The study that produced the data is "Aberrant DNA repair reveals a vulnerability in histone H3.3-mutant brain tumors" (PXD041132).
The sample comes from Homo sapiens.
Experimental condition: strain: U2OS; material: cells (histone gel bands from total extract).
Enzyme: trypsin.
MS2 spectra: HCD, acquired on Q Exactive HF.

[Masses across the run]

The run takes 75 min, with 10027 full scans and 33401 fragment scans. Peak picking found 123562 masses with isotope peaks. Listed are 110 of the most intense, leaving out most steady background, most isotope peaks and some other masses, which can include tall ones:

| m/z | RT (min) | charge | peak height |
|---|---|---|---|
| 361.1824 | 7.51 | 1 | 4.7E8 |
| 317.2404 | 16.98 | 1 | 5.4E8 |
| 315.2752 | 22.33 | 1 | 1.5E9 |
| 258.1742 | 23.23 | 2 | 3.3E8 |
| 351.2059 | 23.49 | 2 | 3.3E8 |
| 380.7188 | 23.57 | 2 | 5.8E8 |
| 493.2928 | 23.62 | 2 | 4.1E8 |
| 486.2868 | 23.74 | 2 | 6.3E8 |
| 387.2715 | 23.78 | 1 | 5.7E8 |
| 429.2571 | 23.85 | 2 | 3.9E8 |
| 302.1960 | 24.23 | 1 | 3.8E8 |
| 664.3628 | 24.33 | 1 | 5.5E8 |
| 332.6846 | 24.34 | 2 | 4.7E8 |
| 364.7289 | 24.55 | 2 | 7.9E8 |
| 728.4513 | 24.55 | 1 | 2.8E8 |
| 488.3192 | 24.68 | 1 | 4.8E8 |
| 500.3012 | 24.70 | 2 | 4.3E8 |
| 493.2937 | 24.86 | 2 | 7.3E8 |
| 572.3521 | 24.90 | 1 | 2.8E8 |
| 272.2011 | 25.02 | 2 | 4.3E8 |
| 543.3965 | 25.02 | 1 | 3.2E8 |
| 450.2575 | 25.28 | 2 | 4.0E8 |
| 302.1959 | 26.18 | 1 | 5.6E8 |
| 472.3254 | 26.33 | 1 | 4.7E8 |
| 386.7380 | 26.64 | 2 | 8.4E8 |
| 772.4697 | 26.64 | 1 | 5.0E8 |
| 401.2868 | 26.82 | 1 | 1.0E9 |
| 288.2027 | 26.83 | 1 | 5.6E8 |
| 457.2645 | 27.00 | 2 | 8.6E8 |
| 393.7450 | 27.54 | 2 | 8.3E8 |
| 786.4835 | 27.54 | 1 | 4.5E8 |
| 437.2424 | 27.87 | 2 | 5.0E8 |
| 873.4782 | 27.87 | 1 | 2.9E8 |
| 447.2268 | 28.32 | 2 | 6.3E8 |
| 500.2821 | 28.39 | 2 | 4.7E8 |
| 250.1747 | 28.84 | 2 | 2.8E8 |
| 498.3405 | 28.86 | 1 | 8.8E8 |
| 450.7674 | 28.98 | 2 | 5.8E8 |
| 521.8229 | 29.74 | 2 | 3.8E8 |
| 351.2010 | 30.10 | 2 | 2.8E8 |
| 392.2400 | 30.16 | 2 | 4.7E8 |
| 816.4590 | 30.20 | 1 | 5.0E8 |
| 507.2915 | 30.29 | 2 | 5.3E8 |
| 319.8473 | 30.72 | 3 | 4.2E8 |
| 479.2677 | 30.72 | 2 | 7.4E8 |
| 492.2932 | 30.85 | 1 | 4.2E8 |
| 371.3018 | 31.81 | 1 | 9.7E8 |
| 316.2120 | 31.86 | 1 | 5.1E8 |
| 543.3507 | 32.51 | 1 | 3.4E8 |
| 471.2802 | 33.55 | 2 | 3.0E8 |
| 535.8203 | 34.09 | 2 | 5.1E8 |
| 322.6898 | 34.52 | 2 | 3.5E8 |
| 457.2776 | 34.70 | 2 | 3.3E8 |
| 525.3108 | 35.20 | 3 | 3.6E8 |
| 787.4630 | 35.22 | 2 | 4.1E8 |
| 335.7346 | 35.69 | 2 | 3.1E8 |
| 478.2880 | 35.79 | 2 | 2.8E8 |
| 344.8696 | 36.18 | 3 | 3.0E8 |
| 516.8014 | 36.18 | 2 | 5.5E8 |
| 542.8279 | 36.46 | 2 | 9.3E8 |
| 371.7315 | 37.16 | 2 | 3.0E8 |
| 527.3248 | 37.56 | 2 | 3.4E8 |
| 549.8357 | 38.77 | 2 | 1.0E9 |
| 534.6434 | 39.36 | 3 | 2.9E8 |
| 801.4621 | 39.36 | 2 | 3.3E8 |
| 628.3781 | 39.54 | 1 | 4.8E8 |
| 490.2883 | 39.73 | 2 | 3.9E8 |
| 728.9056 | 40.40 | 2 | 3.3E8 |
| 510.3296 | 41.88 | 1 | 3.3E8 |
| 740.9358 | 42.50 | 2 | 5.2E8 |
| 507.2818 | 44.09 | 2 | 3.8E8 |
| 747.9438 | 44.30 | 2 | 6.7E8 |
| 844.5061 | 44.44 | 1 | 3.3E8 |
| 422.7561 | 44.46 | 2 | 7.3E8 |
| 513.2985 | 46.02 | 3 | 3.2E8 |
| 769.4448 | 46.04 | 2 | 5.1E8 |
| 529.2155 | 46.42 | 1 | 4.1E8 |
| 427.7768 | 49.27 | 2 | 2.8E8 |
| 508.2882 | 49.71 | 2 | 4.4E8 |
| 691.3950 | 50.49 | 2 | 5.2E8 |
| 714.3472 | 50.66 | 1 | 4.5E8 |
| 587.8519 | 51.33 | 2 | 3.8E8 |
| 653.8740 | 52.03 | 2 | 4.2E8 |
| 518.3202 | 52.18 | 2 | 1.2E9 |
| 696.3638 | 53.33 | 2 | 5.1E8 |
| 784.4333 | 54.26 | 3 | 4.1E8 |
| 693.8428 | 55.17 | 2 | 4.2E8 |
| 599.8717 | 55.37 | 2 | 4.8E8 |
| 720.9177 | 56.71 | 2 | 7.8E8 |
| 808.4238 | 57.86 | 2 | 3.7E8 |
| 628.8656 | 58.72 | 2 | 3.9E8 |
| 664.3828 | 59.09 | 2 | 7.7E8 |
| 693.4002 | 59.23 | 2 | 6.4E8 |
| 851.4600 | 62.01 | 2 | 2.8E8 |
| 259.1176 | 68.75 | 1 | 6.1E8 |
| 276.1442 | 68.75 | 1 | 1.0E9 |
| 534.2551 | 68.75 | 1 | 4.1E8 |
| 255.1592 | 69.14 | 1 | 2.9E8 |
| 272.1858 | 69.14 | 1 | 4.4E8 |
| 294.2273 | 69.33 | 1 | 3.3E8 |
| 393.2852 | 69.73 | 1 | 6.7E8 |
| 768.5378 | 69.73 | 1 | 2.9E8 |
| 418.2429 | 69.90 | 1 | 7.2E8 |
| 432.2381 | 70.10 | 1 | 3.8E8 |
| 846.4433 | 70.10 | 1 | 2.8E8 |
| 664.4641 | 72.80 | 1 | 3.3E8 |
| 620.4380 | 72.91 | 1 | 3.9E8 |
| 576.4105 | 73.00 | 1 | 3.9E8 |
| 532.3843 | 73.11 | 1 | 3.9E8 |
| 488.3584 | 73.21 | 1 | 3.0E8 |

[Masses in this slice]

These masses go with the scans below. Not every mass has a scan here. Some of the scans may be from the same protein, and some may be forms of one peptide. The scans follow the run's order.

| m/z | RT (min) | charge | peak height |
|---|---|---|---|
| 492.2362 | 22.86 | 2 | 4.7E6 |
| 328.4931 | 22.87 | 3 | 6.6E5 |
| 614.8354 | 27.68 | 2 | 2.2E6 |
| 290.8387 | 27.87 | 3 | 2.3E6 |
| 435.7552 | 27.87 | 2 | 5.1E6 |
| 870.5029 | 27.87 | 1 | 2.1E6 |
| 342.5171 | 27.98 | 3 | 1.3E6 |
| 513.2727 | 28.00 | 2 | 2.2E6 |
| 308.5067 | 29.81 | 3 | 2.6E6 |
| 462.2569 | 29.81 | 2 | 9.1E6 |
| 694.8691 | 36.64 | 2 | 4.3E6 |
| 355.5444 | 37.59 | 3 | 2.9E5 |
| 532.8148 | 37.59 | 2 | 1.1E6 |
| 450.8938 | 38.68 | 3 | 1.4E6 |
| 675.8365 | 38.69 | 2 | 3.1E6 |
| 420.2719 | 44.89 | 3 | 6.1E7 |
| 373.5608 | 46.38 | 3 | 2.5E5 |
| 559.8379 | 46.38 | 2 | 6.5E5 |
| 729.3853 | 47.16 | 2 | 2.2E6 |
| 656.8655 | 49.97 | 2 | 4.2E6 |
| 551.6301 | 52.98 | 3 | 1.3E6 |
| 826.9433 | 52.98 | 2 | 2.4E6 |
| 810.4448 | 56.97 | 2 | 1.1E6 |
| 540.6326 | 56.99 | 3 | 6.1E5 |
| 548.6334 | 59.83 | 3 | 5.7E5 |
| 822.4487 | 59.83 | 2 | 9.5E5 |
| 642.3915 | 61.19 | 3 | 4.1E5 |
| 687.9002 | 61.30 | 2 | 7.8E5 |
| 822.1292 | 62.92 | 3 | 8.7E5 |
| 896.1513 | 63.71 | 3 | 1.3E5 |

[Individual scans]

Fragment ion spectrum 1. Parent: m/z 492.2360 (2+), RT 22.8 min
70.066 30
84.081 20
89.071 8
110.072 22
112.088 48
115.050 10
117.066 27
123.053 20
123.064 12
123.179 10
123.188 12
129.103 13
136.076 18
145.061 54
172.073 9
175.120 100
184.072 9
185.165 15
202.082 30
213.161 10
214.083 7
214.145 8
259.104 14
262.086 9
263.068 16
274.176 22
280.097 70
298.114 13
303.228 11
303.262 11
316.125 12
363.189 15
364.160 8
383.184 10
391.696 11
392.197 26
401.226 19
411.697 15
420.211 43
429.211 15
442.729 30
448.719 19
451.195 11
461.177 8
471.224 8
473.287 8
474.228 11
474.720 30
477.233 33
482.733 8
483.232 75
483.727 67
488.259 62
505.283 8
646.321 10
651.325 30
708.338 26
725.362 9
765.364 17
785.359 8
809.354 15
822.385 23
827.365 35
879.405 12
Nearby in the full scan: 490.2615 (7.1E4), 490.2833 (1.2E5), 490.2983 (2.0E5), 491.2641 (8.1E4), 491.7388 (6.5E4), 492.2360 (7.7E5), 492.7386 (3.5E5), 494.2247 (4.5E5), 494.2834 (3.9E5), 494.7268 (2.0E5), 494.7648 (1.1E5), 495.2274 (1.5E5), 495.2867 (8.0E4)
First choice: SGGGGYSSRR - 99%
From: Serine/arginine-rich splicing factor 6 (SRSF6, Q13247)
Peak assignments: 112.088 = imm. R-NH3, 115.050 = internal GG, 117.066 = a2, 136.076 = imm. Y, 145.061 = b2, 172.073 = internal GGG, 175.120 = y1, 184.072 = b3-H2O, 202.082 = b3, 259.104 = b4, 298.114 = b5-H2O, 316.125 = b5, 363.189 = y6^2, 383.184 = y7-NH3^2, 391.696 = y7^2, 401.226 = y3-NH3, 411.697 = y8-NH3^2, 420.211 = y8^2, 448.719 = y9^2, 461.177 = b6-H2O, 483.232 = precursor-H2O^2, 483.727 = precursor-NH3^2, 488.259 = y4-NH3, 505.283 = y4, 651.325 = y5-NH3, 708.338 = y6-NH3, 725.362 = y6, 765.364 = y7-NH3, 809.354 = b9, 822.385 = y8-NH3, 879.405 = y9-NH3

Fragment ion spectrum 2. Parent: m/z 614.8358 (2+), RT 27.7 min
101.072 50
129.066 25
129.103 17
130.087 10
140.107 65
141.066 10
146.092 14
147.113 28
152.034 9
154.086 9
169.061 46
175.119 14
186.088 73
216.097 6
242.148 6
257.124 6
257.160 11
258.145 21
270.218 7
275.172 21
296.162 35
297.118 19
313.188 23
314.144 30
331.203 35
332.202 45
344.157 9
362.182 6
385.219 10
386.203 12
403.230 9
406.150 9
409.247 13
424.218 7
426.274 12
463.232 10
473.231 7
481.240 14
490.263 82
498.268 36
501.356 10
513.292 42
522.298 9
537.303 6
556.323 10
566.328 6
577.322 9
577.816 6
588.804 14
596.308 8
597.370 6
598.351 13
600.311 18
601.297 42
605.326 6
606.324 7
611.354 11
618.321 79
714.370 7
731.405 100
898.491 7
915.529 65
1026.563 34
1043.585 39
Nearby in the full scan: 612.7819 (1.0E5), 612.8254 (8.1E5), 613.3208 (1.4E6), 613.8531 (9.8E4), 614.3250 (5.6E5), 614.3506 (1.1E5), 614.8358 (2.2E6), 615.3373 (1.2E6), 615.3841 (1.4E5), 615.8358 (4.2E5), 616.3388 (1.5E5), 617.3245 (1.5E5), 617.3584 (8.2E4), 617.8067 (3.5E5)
First choice: GQQK(prop)IQSQQK - 90%
From: Zinc finger protein 706 (ZNF706, Q9Y5V0)
Peak assignments: 101.072 = imm. Q, 129.103 = y1-H2O, 130.087 = y1-NH3, 147.113 = y1, 169.061 = b2-NH3, 186.088 = b2, 216.097 = internal QS, 242.148 = internal IQ, 257.124 = internal QQ, 257.160 = y2-H2O, 258.145 = y2-NH3, 275.172 = y2, 297.118 = b3-NH3, 313.188 = internal QK(prop), 314.144 = b3, 344.157 = internal QSQ, 385.219 = y3-H2O, 386.203 = y3-NH3, 403.230 = y3, 426.274 = internal QK(prop)I, 473.231 = y4-NH3, 481.240 = b4-NH3, 490.263 = y4, 498.268 = b4, 513.292 = y8-H2O^2, 522.298 = y8^2, 577.322 = y9-H2O^2, 577.816 = y9-NH3^2, 600.311 = y5-H2O, 601.297 = y5-NH3, 606.324 = precursor-NH3^2, 611.354 = b5, 618.321 = y5, 731.405 = y6, 915.529 = y7, 1026.563 = y8-NH3, 1043.585 = y8

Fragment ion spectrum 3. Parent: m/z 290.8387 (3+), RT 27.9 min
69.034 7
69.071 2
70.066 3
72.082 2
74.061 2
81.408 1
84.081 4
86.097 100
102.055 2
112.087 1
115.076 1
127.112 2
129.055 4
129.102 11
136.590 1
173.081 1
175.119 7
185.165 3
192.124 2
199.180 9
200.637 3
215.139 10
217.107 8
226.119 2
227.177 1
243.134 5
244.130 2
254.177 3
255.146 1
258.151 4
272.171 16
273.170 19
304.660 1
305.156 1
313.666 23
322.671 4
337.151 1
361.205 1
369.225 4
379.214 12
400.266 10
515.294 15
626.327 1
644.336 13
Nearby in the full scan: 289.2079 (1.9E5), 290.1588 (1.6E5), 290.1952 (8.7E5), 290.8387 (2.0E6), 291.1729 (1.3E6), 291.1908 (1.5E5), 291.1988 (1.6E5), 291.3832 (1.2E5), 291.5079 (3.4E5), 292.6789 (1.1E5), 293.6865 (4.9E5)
First choice: LIEDKPR - 99%
From: Serine/arginine-rich splicing factor 6 (SRSF6, Q13247)
Peak assignments: 70.066 = imm. P, 84.081 = imm. K-NH3, 86.097 = imm. L/I, 102.055 = imm. E, 112.087 = imm. R-NH3, 136.590 = y2^2, 175.119 = y1, 192.124 = y3-NH3^2, 199.180 = a2, 200.637 = y3^2, 215.139 = internal IE-CO, 227.177 = b2, 243.134 = internal IE, 244.130 = internal DK, 255.146 = y2-NH3, 258.151 = y4^2, 272.171 = y2, 313.666 = y5-H2O^2, 322.671 = y5^2, 379.214 = y6^2, 400.266 = y3, 515.294 = y4, 626.327 = y5-H2O, 644.336 = y5

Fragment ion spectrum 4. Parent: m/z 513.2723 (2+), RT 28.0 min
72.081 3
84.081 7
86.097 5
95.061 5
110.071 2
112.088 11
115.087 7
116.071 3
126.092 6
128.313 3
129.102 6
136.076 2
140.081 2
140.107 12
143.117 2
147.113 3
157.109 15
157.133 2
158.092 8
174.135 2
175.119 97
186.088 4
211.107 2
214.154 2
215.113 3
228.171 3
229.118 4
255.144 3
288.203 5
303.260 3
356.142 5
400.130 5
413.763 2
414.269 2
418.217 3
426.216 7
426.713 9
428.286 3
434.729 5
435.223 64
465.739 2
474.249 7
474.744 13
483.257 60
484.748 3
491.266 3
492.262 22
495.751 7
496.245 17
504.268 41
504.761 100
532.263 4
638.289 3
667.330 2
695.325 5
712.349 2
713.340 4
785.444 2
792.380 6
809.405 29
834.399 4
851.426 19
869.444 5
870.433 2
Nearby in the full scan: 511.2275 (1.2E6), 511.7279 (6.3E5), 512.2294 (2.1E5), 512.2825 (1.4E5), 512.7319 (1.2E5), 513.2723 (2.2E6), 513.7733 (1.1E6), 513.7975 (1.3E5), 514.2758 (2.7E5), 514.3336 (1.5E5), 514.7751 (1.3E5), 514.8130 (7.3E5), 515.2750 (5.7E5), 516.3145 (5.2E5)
First choice: RNFNYRR - 90%
From: Y-box-binding protein 1 (YBX1, P67809)
Peak assignments: 112.088 = imm. R-NH3, 136.076 = imm. Y, 157.109 = y1-H2O, 158.092 = y1-NH3, 175.119 = y1, 418.217 = b3, 426.216 = b6^2, 426.713 = y6-NH3^2, 435.223 = y6^2, 504.268 = precursor-H2O^2, 504.761 = precursor-NH3^2, 532.263 = b4, 667.330 = a5, 695.325 = b5, 834.399 = b6-NH3, 851.426 = b6, 869.444 = y6

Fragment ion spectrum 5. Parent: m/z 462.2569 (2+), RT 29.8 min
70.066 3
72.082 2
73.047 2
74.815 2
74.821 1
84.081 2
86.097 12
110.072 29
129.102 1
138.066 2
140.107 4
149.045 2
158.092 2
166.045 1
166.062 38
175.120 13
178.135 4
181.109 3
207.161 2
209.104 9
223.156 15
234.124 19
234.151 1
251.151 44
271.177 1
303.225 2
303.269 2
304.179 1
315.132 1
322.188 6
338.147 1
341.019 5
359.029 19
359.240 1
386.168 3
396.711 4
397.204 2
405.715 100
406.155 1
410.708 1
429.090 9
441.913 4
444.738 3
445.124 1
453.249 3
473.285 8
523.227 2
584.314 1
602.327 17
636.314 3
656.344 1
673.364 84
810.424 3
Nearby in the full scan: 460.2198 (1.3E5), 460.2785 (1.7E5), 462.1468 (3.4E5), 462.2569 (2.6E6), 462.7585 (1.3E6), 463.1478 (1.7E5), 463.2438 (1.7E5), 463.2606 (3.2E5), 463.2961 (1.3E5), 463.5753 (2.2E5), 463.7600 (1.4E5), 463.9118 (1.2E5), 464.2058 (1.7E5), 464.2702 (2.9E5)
First choice: IHAENAIR - 99%
From: Charged multivesicular body protein 1b (CHMP1B, Q7LBR1)
Peak assignments: 86.097 = imm. L/I, 110.072 = imm. H, 158.092 = y1-NH3, 175.120 = y1, 181.109 = internal HA-CO, 209.104 = internal HA, 223.156 = a2, 251.151 = b2, 271.177 = y2-NH3, 304.179 = b3-H2O, 315.132 = internal AEN, 322.188 = b3, 338.147 = internal HAE, 359.240 = y3, 386.168 = internal AENA, 396.711 = y7-H2O^2, 397.204 = y7-NH3^2, 405.715 = y7^2, 453.249 = precursor-H2O^2, 473.285 = y4, 584.314 = y5-H2O, 602.327 = y5, 636.314 = b6, 656.344 = y6-NH3, 673.364 = y6, 810.424 = y7

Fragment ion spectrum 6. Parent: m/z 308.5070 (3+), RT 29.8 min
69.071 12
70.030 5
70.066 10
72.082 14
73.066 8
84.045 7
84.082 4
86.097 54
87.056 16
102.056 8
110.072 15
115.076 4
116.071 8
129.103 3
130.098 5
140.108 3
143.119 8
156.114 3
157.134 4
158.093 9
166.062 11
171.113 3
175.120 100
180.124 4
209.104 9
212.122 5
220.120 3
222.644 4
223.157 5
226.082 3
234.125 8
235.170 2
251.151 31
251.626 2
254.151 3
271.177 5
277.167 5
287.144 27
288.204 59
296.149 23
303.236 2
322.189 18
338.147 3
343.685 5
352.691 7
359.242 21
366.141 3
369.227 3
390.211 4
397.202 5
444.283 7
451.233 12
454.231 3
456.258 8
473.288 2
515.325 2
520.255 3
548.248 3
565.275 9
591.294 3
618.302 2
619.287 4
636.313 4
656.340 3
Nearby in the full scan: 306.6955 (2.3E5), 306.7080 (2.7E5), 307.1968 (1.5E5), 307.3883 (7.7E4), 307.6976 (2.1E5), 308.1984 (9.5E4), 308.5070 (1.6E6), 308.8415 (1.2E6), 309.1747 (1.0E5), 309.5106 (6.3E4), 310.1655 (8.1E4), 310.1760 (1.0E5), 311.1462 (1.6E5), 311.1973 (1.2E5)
The same neutral mass as scan 5, in a different charge state and at about the same time. Shared peaks include scan 5's b2, b3, b6, y1, y3 and y4.
First choice: IHAENAIR - 99%
From: Charged multivesicular body protein 1b (CHMP1B, Q7LBR1)
Peak assignments: 84.045 = imm. E-H2O, 86.097 = imm. L/I, 87.056 = imm. N, 102.056 = imm. E, 110.072 = imm. H, 158.093 = y1-NH3, 175.120 = y1, 180.124 = y3^2, 209.104 = internal HA, 223.157 = a2, 251.151 = b2, 271.177 = y2-NH3, 288.204 = y2, 322.189 = b3, 338.147 = internal HAE, 359.242 = y3, 397.202 = y7-NH3^2, 451.233 = b4, 456.258 = y4-NH3, 473.288 = y4, 548.248 = b5-NH3, 565.275 = b5, 618.302 = b6-H2O, 619.287 = b6-NH3, 636.313 = b6, 656.340 = y6-NH3

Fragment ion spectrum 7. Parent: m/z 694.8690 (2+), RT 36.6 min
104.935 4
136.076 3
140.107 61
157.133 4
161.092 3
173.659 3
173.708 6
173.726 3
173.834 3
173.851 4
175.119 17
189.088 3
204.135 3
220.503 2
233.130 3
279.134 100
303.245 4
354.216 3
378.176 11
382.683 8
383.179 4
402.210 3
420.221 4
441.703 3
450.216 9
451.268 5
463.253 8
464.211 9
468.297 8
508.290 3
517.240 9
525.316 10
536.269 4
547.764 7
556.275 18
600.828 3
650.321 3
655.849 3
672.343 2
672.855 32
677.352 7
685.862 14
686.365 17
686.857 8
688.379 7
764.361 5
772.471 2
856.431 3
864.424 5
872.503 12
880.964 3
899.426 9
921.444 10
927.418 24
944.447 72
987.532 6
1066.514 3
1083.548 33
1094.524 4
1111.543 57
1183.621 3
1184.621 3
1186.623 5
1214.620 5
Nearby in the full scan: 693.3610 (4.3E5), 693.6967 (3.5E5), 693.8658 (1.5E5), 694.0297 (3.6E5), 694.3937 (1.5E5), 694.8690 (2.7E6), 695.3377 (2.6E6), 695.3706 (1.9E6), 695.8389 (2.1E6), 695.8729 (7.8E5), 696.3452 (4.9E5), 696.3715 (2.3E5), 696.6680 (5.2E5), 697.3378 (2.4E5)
First choice: TSGRDK(prop)YGPPVR - 90%
From: Serine/arginine-rich splicing factor 6 (SRSF6, Q13247)
Peak assignments: 136.076 = imm. Y, 161.092 = a2, 175.119 = y1, 189.088 = b2, 354.216 = y3-NH3, 402.210 = b4, 451.268 = y4-NH3, 468.297 = y4, 508.290 = y5-NH3, 517.240 = b5, 525.316 = y5, 600.828 = y10^2, 685.862 = precursor-H2O^2, 686.365 = precursor-H2O^2+i, 688.379 = y6, 864.424 = b7, 872.503 = y7, 921.444 = b8, 987.532 = y8, 1183.621 = y10-NH3, 1184.621 = y10-NH3+i, 1186.623 = a11, 1214.620 = b11

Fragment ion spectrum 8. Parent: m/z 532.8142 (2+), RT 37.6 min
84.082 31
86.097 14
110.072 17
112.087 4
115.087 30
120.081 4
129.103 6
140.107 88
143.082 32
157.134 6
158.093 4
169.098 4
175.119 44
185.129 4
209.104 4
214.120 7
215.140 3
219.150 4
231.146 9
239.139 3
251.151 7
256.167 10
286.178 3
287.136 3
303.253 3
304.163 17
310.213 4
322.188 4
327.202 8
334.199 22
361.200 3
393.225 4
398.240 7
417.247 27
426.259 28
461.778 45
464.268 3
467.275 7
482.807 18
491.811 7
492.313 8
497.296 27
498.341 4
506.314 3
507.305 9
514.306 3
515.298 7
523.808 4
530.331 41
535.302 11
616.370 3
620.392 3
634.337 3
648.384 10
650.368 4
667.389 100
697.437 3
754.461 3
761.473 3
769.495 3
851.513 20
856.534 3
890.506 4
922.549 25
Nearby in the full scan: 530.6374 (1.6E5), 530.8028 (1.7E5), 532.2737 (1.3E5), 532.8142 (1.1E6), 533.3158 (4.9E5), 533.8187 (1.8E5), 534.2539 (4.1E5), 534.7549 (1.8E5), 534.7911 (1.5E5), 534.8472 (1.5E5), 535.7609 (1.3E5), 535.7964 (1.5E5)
First choice: AAAK(prop)HLIER - 90%
From: Ubiquitin-protein ligase E3A (UBE3A, Q05086)
Peak assignments: 86.097 = imm. L/I, 110.072 = imm. H, 112.087 = imm. R-NH3, 115.087 = a2, 143.082 = b2, 158.093 = y1-NH3, 175.119 = y1, 214.120 = b3, 251.151 = internal HL, 256.167 = internal AK(prop), 287.136 = y2-NH3, 304.163 = y2, 322.188 = internal K(prop)H, 327.202 = internal AAK(prop), 334.199 = y5^2, 393.225 = internal AK(prop)H, 398.240 = b4, 417.247 = y3, 426.259 = y6^2, 461.778 = y7^2, 497.296 = y8^2, 507.305 = a5, 523.808 = precursor-H2O^2, 530.331 = y4, 535.302 = b5, 620.392 = a6, 648.384 = b6, 650.368 = y5-NH3, 667.389 = y5, 761.473 = b7, 851.513 = y6, 890.506 = b8, 922.549 = y7

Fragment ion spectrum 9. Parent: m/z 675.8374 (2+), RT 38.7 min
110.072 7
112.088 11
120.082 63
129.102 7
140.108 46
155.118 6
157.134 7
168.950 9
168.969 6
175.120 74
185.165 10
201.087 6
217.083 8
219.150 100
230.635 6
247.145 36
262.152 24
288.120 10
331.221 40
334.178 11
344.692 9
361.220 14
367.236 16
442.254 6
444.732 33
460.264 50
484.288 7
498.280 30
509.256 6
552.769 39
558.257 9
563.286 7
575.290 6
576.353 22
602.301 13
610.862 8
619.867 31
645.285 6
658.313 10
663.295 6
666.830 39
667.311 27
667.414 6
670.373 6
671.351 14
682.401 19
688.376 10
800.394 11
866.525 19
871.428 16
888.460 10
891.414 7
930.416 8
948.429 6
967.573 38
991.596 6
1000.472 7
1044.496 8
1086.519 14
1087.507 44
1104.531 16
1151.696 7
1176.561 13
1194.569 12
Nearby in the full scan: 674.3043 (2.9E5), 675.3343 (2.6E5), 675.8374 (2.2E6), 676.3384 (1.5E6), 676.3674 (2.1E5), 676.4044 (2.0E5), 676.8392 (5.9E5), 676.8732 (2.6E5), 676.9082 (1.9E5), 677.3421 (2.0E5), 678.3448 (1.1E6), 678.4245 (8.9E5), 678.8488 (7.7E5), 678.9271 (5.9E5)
First choice: FVSEAELDERR - 99%
From: PSME3-interacting protein (PSME3IP1, Q9GZU8)
Peak assignments: 112.088 = imm. R-NH3, 120.082 = imm. F, 175.120 = y1, 201.087 = internal EA, 217.083 = internal SE, 219.150 = a2, 247.145 = b2, 288.120 = internal SEA, 331.221 = y2, 334.178 = b3, 344.692 = y5^2, 442.254 = y3-H2O, 444.732 = y7^2, 460.264 = y3, 509.256 = y8^2, 552.769 = y9^2, 575.290 = y4, 602.301 = y10^2, 645.285 = b6-H2O, 663.295 = b6, 666.830 = precursor-H2O^2, 671.351 = y5-NH3, 688.376 = y5, 800.394 = y6-NH3, 871.428 = y7-NH3, 888.460 = y7, 891.414 = b8, 1000.472 = y8-NH3, 1086.519 = y9-H2O, 1087.507 = y9-NH3, 1104.531 = y9, 1176.561 = b10

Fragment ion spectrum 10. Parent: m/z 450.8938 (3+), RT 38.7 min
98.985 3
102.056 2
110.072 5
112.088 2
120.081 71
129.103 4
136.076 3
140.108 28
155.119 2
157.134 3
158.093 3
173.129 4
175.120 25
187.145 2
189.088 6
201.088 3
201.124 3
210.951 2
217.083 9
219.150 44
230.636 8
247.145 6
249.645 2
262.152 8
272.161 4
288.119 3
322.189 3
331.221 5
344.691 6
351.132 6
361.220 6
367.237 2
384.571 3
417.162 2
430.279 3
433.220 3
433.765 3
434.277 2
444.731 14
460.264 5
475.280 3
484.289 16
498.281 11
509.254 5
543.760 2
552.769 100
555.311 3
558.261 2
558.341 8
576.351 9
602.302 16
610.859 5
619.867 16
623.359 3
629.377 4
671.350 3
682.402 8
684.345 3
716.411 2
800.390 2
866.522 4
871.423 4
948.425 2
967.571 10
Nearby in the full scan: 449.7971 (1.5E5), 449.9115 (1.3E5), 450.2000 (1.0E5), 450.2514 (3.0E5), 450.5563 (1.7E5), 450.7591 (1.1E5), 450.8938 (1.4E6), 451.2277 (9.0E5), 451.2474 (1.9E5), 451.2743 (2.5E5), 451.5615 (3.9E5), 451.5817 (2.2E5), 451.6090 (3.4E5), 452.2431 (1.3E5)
Same neutral mass as scan 9, in a different charge state and at about the same time. Shared peaks include scan 9's y1, y2, y3, y5^2, y7^2, y8^2, y9^2 and y10^2.
First choice: FVSEAELDERR - 99%
From: PSME3-interacting protein (PSME3IP1, Q9GZU8)
Peak assignments: 102.056 = imm. E, 112.088 = imm. R-NH3, 120.081 = imm. F, 158.093 = y1-NH3, 175.120 = y1, 189.088 = internal SE-CO, 201.088 = internal EA, 217.083 = internal SE, 219.150 = a2, 230.636 = y3^2, 247.145 = b2, 288.119 = internal SEA, 331.221 = y2, 344.691 = y5^2, 417.162 = internal SEAE, 444.731 = y7^2, 460.264 = y3, 509.254 = y8^2, 543.760 = y9-H2O^2, 552.769 = y9^2, 558.261 = y4-NH3, 602.302 = y10^2, 671.350 = y5-NH3, 800.390 = y6-NH3, 871.423 = y7-NH3

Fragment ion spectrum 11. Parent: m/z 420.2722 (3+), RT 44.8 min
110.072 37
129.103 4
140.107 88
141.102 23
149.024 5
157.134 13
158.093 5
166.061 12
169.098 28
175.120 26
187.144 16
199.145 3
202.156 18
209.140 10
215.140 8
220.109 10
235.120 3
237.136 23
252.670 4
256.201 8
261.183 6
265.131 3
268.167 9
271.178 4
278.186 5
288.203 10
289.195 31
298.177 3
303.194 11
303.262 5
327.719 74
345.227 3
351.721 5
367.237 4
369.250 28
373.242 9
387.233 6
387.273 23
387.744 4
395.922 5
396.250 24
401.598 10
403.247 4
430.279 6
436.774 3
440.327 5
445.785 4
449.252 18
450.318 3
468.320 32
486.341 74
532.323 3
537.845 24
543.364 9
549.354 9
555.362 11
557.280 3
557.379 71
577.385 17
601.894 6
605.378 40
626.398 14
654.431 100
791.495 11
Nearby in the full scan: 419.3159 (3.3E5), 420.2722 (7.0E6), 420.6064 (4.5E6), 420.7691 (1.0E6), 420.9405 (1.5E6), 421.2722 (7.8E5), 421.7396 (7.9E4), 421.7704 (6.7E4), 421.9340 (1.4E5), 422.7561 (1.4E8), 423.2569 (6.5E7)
First choice: (prop)-KK(prop)VHPAVVIR - 50%; else K(prop)K(prop)VHPAVVIR - 40%
The site of the modification is ambiguous.
From: Large ribosomal subunit protein uL14 (RPL23, P62829)
Peak assignments (best match): 110.072 = imm. H, 141.102 = internal PA-CO, 157.134 = a1, 158.093 = y1-NH3, 169.098 = internal PA, 175.120 = y1, 199.145 = internal VV, 209.140 = internal VH-CO, 235.120 = internal HP, 237.136 = internal VH, 268.167 = internal PAV, 271.178 = y2-NH3, 288.203 = y2, 303.194 = b4^2, 327.719 = y6^2, 351.721 = b5^2, 367.237 = internal PAVV, 369.250 = b2, 387.273 = y3, 396.250 = y7^2, 436.774 = b7^2, 440.327 = a3, 445.785 = y8^2, 468.320 = b3, 486.341 = y4, 537.845 = y9^2, 557.379 = y5, 577.385 = a4, 605.378 = b4, 654.431 = y6, 791.495 = y7

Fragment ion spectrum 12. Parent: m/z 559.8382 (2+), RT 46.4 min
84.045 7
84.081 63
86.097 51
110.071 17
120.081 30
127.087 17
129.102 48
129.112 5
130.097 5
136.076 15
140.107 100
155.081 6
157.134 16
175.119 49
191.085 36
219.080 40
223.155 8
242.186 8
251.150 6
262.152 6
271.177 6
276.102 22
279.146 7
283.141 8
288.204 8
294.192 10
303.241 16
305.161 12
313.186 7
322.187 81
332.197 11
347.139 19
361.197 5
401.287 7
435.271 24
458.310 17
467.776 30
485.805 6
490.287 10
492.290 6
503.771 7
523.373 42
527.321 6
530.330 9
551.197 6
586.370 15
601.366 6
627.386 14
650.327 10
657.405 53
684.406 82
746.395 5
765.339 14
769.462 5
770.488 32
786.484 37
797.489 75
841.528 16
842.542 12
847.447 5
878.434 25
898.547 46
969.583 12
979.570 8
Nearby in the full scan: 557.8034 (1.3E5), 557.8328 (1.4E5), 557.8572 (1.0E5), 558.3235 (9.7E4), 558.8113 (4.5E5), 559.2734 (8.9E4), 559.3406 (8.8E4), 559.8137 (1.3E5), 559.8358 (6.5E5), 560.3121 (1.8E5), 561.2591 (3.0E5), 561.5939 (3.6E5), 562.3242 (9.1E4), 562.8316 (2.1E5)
First choice: K(prop)HIGPLLER - 90%
From: Dynein axonemal assembly factor 5 (DNAAF5, Q86Y56)
Peak assignments: 84.045 = imm. E-H2O, 86.097 = imm. L/I, 110.071 = imm. H, 129.112 = imm. R, 157.134 = a1, 175.119 = y1, 294.192 = a2, 305.161 = b2-NH3, 322.187 = b2, 435.271 = b3, 467.776 = y8^2, 492.290 = b4, 530.330 = y4, 627.386 = y5, 684.406 = y6, 797.489 = y7

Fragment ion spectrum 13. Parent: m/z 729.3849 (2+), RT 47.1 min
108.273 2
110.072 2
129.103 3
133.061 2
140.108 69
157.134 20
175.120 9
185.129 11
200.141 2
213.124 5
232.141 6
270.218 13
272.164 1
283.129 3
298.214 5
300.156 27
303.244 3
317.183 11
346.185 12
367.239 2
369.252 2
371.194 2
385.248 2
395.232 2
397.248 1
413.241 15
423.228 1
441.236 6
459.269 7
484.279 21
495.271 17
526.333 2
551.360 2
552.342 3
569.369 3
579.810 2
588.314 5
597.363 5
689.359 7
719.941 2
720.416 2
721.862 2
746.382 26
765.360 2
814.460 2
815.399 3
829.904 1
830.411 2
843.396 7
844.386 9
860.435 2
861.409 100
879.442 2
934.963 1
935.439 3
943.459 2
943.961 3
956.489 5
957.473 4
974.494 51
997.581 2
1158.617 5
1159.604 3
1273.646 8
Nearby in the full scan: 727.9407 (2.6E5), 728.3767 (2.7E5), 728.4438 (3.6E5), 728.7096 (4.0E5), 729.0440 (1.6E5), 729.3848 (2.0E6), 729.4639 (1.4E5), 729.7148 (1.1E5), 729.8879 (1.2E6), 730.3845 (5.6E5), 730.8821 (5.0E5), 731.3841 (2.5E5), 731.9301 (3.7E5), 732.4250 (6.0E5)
First choice: ALDK(prop)LDGTEINGR - 90%
From: Serine/arginine-rich splicing factor 6 (SRSF6, Q13247)
Peak assignments: 157.134 = a2, 175.120 = y1, 185.129 = b2, 232.141 = y2, 270.218 = internal K(prop)L-CO, 272.164 = a3, 298.214 = internal K(prop)L, 300.156 = b3, 346.185 = y3, 413.241 = internal LDK(prop), 459.269 = y4, 484.279 = b4, 569.369 = a5, 579.810 = y10^2, 588.314 = y5, 597.363 = b5, 689.359 = y6, 746.382 = y7, 843.396 = y8-H2O, 844.386 = y8-NH3, 861.409 = y8, 956.489 = y9-H2O, 957.473 = y9-NH3, 974.494 = y9, 1158.617 = y10, 1273.646 = y11

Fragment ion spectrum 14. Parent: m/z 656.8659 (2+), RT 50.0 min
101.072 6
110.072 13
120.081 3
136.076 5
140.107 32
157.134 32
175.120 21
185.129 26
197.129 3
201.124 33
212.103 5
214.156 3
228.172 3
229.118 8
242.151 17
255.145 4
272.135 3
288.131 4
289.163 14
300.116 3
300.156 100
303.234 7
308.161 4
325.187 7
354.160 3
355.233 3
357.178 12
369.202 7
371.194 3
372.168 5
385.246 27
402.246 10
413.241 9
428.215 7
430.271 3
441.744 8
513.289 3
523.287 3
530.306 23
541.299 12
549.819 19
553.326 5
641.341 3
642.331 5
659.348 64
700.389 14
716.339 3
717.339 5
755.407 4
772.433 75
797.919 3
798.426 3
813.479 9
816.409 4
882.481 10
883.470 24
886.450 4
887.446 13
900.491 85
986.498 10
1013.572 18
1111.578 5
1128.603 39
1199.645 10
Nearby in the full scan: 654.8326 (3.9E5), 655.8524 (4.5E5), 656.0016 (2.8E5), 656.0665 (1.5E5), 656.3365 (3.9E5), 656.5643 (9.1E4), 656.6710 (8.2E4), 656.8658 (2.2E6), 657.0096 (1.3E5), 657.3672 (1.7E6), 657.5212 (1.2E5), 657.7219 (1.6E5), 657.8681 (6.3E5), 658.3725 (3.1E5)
First choice: LADIQIEQLNR - 99%
From: Prefoldin subunit 1 (PFDN1, O60925)
Peak assignments: 101.072 = imm. Q, 157.134 = a2, 175.120 = y1, 185.129 = b2, 201.124 = internal DI-CO, 214.156 = internal IQ-CO, 229.118 = internal DI, 242.151 = internal IQ, 272.135 = y2-NH3, 289.163 = y2, 300.156 = b3, 355.233 = internal IQI, 357.178 = internal DIQ, 371.194 = internal QIE, 385.246 = a4, 402.246 = y3, 413.241 = b4, 428.215 = internal ADIQ, 441.744 = y7-H2O^2, 523.287 = b5-H2O, 530.306 = y4, 541.299 = b5, 641.341 = y5-H2O, 659.348 = y5, 755.407 = y6-NH3, 772.433 = y6, 882.481 = y7-H2O, 883.470 = y7-NH3, 900.491 = y7, 1013.572 = y8, 1111.578 = y9-NH3, 1128.603 = y9, 1199.645 = y10

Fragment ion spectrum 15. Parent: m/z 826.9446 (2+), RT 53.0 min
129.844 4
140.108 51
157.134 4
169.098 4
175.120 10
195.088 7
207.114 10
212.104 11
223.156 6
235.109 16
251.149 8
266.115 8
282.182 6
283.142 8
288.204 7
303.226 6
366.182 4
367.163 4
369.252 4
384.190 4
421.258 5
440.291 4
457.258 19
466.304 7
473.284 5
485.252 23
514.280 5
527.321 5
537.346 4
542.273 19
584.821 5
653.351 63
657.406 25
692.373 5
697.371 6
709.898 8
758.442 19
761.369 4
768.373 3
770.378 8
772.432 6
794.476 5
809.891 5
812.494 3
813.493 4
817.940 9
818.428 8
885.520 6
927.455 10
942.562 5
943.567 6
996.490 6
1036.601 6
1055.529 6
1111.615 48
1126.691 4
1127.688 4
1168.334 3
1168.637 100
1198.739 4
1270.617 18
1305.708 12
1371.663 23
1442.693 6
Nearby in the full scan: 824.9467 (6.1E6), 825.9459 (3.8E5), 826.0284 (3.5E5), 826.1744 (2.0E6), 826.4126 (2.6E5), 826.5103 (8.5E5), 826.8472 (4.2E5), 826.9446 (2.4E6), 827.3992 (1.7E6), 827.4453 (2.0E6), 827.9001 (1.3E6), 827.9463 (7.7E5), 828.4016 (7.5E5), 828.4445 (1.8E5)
First choice: SFLHGPELDK(prop)GQLR - 90%
From: CD70 antigen (CD70, P32970)
Peak assignments: 175.120 = y1, 195.088 = internal HG, 207.114 = a2, 223.156 = internal LH-CO, 235.109 = b2, 251.149 = internal LH, 288.204 = y2, 457.258 = a4, 473.284 = y4, 485.252 = b4, 514.280 = a5, 542.273 = b5, 584.821 = y10^2, 653.351 = y11^2, 657.406 = y5, 709.898 = y12^2, 768.373 = b7, 772.432 = y6, 817.940 = precursor-H2O^2, 818.428 = precursor-NH3^2, 885.520 = y7, 996.490 = b9, 1111.615 = y9, 1168.637 = y10

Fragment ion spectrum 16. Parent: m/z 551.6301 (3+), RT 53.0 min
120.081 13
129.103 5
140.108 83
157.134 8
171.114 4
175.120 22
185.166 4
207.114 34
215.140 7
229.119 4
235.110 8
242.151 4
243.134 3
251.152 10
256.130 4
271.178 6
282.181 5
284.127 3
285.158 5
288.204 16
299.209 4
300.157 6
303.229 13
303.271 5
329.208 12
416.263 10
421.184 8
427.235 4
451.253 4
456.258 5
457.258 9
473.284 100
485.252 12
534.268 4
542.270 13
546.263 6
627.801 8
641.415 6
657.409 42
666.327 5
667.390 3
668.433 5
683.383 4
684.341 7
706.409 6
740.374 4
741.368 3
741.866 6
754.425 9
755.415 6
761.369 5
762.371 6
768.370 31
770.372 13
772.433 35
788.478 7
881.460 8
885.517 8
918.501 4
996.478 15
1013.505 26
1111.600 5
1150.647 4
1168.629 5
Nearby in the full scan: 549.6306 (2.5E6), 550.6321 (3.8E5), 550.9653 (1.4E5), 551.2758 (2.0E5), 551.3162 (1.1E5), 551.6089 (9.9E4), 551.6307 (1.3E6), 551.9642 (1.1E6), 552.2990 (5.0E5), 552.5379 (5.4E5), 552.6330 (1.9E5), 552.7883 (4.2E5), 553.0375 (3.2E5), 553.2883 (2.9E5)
The same neutral mass as scan 15, in a different charge state and at about the same time. Shared peaks include scan 15's y1, y2, y4, y5, y6, y7, y9 and y10.
First choice: SFLHGPELDK(prop)GQLR - 90%
From: CD70 antigen (CD70, P32970)
Peak assignments: 120.081 = imm. F, 175.120 = y1, 207.114 = a2, 215.140 = internal EL-CO, 229.119 = internal LD, 235.110 = b2, 242.151 = internal K(prop)G, 243.134 = internal EL, 251.152 = internal LH, 271.178 = y2-NH3, 284.127 = internal GPE, 288.204 = y2, 300.157 = internal DK(prop), 329.208 = y5^2, 416.263 = y3, 421.184 = internal HGPE, 456.258 = y4-NH3, 457.258 = a4, 473.284 = y4, 485.252 = b4, 542.270 = b5, 657.409 = y5, 740.374 = a7, 754.425 = y6-H2O, 755.415 = y6-NH3, 768.370 = b7, 772.433 = y6, 881.460 = b8, 885.517 = y7, 996.478 = b9, 1111.600 = y9, 1168.629 = y10

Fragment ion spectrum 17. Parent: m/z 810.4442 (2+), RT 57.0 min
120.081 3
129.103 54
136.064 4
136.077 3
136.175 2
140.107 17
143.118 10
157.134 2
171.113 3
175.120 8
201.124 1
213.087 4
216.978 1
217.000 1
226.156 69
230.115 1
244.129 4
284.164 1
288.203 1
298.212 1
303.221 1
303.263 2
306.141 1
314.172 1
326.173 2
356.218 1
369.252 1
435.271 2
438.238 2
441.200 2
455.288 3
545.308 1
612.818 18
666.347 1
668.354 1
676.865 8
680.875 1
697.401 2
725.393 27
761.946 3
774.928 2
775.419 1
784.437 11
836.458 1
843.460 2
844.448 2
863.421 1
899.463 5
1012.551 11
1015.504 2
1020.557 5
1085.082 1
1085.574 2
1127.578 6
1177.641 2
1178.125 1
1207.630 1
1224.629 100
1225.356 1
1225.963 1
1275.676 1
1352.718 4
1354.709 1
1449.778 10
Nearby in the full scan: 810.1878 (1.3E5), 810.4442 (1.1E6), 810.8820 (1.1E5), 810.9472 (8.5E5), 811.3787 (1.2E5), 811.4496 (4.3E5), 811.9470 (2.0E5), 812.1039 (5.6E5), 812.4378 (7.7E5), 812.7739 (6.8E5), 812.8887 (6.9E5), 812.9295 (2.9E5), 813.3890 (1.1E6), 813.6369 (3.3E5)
First choice: AVPKPDLDSYVFLR - 99%
From: DNA replication complex GINS protein SLD5 (GINS4, Q9BRT9)
Peak assignments: 120.081 = imm. F, 136.077 = imm. Y, 143.118 = a2, 171.113 = b2, 175.120 = y1, 213.087 = internal PD, 226.156 = internal PK, 288.203 = y2, 326.173 = internal PDL, 435.271 = y3, 438.238 = internal PKPD, 441.200 = internal PDLD, 612.818 = y10^2, 666.347 = internal PKPDLD, 668.354 = y11-NH3^2, 676.865 = y11^2, 697.401 = y5, 725.393 = y12^2, 774.928 = y13^2, 784.437 = y6, 836.458 = b8, 899.463 = y7, 1012.551 = y8, 1127.578 = y9, 1224.629 = y10, 1352.718 = y11, 1449.778 = y12

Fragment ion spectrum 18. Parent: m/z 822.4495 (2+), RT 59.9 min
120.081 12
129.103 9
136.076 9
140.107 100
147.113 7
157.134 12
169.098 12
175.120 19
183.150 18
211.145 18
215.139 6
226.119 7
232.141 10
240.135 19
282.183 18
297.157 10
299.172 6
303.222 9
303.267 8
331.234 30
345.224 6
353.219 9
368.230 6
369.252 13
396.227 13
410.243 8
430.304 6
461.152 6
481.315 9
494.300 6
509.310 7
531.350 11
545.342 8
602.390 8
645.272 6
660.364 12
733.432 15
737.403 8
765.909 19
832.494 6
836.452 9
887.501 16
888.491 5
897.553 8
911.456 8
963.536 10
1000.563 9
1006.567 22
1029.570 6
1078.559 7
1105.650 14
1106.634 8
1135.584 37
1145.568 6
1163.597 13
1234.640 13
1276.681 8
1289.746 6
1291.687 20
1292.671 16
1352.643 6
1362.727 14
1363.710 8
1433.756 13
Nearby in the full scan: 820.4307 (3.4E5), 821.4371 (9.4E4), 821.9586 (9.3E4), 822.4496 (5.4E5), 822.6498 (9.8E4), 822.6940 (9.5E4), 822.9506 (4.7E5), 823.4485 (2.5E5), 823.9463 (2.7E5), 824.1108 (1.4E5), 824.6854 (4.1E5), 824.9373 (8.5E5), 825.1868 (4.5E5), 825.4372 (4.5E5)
First choice: LPAAGVGDMVMATVK(prop)K - 90%
From: Large ribosomal subunit protein uL14 (RPL23, P62829)
Peak assignments: 129.103 = y1-H2O, 147.113 = y1, 183.150 = a2, 211.145 = b2, 240.135 = internal PAA, 282.183 = b3, 297.157 = internal PAAG, 299.172 = internal AAGV, 331.234 = y2, 353.219 = b4, 396.227 = internal PAAGV, 410.243 = b5, 430.304 = y3, 481.315 = a6, 509.310 = b6, 531.350 = y4, 602.390 = y5, 733.432 = y6, 765.909 = y15^2, 832.494 = y7, 911.456 = b10, 963.536 = y8, 1078.559 = y9, 1135.584 = y10, 1234.640 = y11, 1291.687 = y12, 1362.727 = y13, 1433.756 = y14

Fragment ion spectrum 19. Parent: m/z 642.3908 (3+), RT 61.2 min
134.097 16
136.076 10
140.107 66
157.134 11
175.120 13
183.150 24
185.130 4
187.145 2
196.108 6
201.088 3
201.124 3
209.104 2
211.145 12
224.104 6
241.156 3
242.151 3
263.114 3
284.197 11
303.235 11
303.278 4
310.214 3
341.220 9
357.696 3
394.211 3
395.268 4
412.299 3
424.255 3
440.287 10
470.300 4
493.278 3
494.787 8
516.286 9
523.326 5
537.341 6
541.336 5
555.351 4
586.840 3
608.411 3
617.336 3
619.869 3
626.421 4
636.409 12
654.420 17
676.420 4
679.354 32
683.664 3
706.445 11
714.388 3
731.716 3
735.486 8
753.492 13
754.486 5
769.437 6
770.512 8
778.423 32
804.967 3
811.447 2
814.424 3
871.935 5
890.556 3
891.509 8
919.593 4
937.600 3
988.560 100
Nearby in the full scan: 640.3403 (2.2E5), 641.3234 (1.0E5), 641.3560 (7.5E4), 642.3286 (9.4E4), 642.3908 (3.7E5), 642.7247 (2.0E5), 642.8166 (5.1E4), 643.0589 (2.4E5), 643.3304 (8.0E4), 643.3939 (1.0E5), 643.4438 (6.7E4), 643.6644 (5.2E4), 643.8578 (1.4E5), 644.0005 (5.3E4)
First choice: VK(prop)GVTIVK(prop)PIVYGNVAR - 85%
From: YEATS domain-containing protein 4 (YEATS4, O95619)
Peak assignments: 136.076 = imm. Y, 175.120 = y1, 183.150 = internal PI-CO, 201.124 = internal VT, 211.145 = internal PI, 242.151 = internal K(prop)G, 284.197 = b2, 310.214 = internal PIV, 341.220 = b3, 395.268 = internal K(prop)PI, 440.287 = b4, 494.787 = y9^2, 516.286 = y5, 523.326 = b5-H2O, 541.336 = b5, 586.840 = y10^2, 626.421 = a6, 636.409 = b6-H2O, 654.420 = b6, 679.354 = y6, 735.486 = b7-H2O, 753.492 = b7, 778.423 = y7, 891.509 = y8, 919.593 = b8-H2O, 937.600 = b8, 988.560 = y9

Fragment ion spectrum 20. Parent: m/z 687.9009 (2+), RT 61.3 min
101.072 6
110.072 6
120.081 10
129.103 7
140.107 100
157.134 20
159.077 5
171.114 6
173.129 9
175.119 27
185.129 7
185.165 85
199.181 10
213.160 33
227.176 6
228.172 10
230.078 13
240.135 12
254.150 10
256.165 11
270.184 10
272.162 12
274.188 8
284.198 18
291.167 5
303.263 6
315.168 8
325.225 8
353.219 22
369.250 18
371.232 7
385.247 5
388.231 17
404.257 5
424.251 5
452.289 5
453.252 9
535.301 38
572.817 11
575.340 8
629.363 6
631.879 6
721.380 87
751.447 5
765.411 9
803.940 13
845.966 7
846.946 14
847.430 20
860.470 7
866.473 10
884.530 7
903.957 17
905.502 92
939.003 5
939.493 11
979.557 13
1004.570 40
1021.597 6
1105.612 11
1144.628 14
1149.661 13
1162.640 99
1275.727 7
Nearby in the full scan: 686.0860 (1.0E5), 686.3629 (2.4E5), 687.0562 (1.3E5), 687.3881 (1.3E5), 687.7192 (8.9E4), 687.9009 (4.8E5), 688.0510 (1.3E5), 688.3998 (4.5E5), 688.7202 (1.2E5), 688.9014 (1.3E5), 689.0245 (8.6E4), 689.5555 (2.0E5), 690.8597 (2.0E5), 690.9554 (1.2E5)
First choice: VLGTVK(prop)WFNVR - 90%
From: Y-box-binding protein 1 (YBX1, P67809) (or a close relative)
Peak assignments: 120.081 = imm. F, 159.077 = internal GT, 171.114 = internal LG, 175.119 = y1, 185.165 = a2, 213.160 = b2, 254.150 = internal LGT-H2O, 270.184 = b3, 272.162 = internal LGT, 274.188 = y2, 284.198 = internal VK(prop), 353.219 = b4-H2O, 371.232 = b4, 385.247 = internal TVK(prop), 388.231 = y3, 452.289 = b5-H2O, 453.252 = y6^2, 535.301 = y4, 572.817 = y9-H2O^2, 629.363 = y10-H2O^2, 721.380 = y5, 905.502 = y6, 1004.570 = y7, 1105.612 = y8, 1144.628 = y9-H2O, 1162.640 = y9, 1275.727 = y10

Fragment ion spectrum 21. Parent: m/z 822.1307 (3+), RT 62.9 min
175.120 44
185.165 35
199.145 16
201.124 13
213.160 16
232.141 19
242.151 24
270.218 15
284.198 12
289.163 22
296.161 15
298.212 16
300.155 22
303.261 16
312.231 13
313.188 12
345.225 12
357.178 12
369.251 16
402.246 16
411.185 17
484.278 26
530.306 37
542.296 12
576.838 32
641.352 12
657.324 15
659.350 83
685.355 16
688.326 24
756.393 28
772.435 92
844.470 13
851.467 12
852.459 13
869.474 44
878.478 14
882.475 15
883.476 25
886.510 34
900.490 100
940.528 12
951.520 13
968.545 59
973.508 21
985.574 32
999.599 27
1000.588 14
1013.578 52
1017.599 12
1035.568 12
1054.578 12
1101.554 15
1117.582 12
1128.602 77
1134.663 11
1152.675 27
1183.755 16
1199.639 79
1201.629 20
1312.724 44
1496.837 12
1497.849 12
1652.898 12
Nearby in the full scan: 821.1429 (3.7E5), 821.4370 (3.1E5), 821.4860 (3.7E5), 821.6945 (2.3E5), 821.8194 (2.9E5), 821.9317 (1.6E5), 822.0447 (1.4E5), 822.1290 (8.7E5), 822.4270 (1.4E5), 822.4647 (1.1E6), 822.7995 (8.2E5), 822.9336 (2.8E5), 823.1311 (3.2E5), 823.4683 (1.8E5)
Compared with scan 14, the neutral mass is about 1151.65 Da heavier. The peaks in common include scan 14's y3, y4, y5, y6, y7, y8, y9 and y10.
First choice: VIDTQQK(prop)VK(prop)LADIQIEQLNR - 90%
From: Prefoldin subunit 1 (PFDN1, O60925)
Peak assignments: 175.120 = y1, 185.165 = a2, 213.160 = b2, 242.151 = internal IQ, 270.218 = internal K(prop)L-CO, 284.198 = internal K(prop)V, 289.163 = y2, 298.212 = internal K(prop)L, 300.155 = internal LAD, 313.188 = internal QK(prop), 357.178 = internal DIQ, 369.251 = internal K(prop)LA, 402.246 = y3, 484.278 = internal K(prop)LAD, 530.306 = y4, 542.296 = internal TQQK(prop), 576.838 = b9^2, 659.350 = y5, 685.355 = b6, 772.435 = y6, 851.467 = b7-H2O, 869.474 = b7, 882.475 = y7-H2O, 900.490 = y7, 951.520 = b8-NH3, 968.545 = b8, 1013.578 = y8, 1128.602 = y9, 1134.663 = b9-H2O, 1152.675 = b9, 1199.639 = y10, 1312.724 = y11, 1496.837 = y12, 1497.849 = y12+i

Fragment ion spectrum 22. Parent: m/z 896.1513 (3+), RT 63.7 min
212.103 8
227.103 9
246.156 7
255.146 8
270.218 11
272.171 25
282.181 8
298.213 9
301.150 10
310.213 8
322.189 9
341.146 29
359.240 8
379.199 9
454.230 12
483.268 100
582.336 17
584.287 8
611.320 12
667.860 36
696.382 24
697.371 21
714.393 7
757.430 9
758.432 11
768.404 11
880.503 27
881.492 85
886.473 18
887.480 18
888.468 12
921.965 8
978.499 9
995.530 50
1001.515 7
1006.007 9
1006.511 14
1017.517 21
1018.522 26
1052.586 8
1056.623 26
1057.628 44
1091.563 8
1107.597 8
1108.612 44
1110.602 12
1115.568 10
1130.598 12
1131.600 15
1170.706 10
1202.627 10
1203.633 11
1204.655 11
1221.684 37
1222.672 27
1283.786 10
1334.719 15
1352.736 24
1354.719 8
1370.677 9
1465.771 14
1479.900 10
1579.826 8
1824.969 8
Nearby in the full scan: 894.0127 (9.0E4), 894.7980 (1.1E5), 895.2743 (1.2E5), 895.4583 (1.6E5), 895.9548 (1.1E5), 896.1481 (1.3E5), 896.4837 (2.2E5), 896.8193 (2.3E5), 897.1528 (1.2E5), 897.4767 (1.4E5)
First choice: IAHFDLK(prop)PENIMLLDK(prop)NVPNPR - 90%
From: Death-associated protein kinase 3 (DAPK3, O43293)
Peak assignments: 212.103 = internal PN, 227.103 = internal PE, 255.146 = y2-NH3, 270.218 = internal LK(prop)-CO, 272.171 = y2, 282.181 = internal K(prop)P, 298.213 = internal LK(prop), 322.189 = b3, 341.146 = internal PEN, 454.230 = internal PENI, 483.268 = y4, 582.336 = y5, 584.287 = b5, 611.320 = b10^2, 667.860 = b11^2, 696.382 = y6, 697.371 = b6, 880.503 = y7, 881.492 = b7, 978.499 = y8-NH3, 995.530 = y8, 1107.597 = b9, 1108.612 = y9, 1203.633 = b10-H2O, 1204.655 = y10-NH3, 1221.684 = y10, 1334.719 = b11, 1352.736 = y11, 1465.771 = b12

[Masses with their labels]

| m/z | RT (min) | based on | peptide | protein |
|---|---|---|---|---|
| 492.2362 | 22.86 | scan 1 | SGGGGYSSRR | SRSF6 |
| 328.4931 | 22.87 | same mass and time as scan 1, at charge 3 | SGGGGYSSRR | SRSF6 |
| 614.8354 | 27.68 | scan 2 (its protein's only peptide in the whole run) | GQQK(prop)IQSQQK | ZNF706 (rests on one peptide) |
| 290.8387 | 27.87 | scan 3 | LIEDKPR | SRSF6 |
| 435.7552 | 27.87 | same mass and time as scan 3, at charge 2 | LIEDKPR | SRSF6 |
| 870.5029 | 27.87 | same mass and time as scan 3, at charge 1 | LIEDKPR | SRSF6 |
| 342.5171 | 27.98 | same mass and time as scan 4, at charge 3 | RNFNYRR | YBX1 |
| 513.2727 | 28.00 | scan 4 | RNFNYRR | YBX1 |
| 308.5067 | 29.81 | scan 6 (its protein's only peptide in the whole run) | IHAENAIR | CHMP1B (rests on one peptide) |
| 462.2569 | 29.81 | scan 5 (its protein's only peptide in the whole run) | IHAENAIR | CHMP1B (rests on one peptide) |
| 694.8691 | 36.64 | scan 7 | TSGRDK(prop)YGPPVR | SRSF6 |
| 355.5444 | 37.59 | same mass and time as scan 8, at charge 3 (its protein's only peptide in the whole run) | AAAK(prop)HLIER | UBE3A (rests on one peptide) |
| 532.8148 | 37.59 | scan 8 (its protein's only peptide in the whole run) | AAAK(prop)HLIER | UBE3A (rests on one peptide) |
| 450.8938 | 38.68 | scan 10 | FVSEAELDERR | PSME3IP1 |
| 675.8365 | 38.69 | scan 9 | FVSEAELDERR | PSME3IP1 |
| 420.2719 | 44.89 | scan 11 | (prop)-KK(prop)VHPAVVIR (site uncertain) | RPL23 |
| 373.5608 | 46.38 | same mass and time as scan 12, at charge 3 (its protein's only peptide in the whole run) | K(prop)HIGPLLER | DNAAF5 (rests on one peptide) |
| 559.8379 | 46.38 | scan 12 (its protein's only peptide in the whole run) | K(prop)HIGPLLER | DNAAF5 (rests on one peptide) |
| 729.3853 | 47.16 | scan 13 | ALDK(prop)LDGTEINGR | SRSF6 |
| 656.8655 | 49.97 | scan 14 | LADIQIEQLNR | PFDN1 |
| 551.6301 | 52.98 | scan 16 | SFLHGPELDK(prop)GQLR | CD70 |
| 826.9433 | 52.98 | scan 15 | SFLHGPELDK(prop)GQLR | CD70 |
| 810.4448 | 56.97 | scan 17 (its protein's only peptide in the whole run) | AVPKPDLDSYVFLR | GINS4 (rests on one peptide) |
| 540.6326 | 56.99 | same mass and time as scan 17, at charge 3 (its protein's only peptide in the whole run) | AVPKPDLDSYVFLR | GINS4 (rests on one peptide) |
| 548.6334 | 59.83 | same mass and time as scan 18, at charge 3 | LPAAGVGDMVMATVK(prop)K | RPL23 |
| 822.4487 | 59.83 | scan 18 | LPAAGVGDMVMATVK(prop)K | RPL23 |
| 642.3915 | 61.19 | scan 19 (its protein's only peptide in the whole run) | VK(prop)GVTIVK(prop)PIVYGNVAR | YEATS4 (rests on one peptide) |
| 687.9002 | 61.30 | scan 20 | VLGTVK(prop)WFNVR | YBX1 (or a close relative) |
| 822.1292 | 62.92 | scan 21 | VIDTQQK(prop)VK(prop)LADIQIEQLNR | PFDN1 |
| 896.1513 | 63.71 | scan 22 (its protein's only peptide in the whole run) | IAHFDLK(prop)PENIMLLDK(prop)NVPNPR | DAPK3 (rests on one peptide) |

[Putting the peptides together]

- Scans 1, 3, 7 and 13: 4 peptides of Serine/arginine-rich splicing factor 6 (SRSF6, Q13247). These scans cover residues 86-107, 162-174 and 178-184 of its 344 residues.
- Scans 4 and 20: 2 peptides of Y-box-binding protein 1 (YBX1, P67809). These scans cover residues 59-69 and 283-289 of its 324 residues. 1 of the peptides could also come from a close relative.
- Scans 11 and 18: 2 peptides of Large ribosomal subunit protein uL14 (RPL23, P62829). These scans cover residues 52-67 and 74-83 of its 140 residues.
- Scans 14 and 21: 2 peptides of Prefoldin subunit 1 (PFDN1, O60925). These scans cover residues 20-39 of its 122 residues.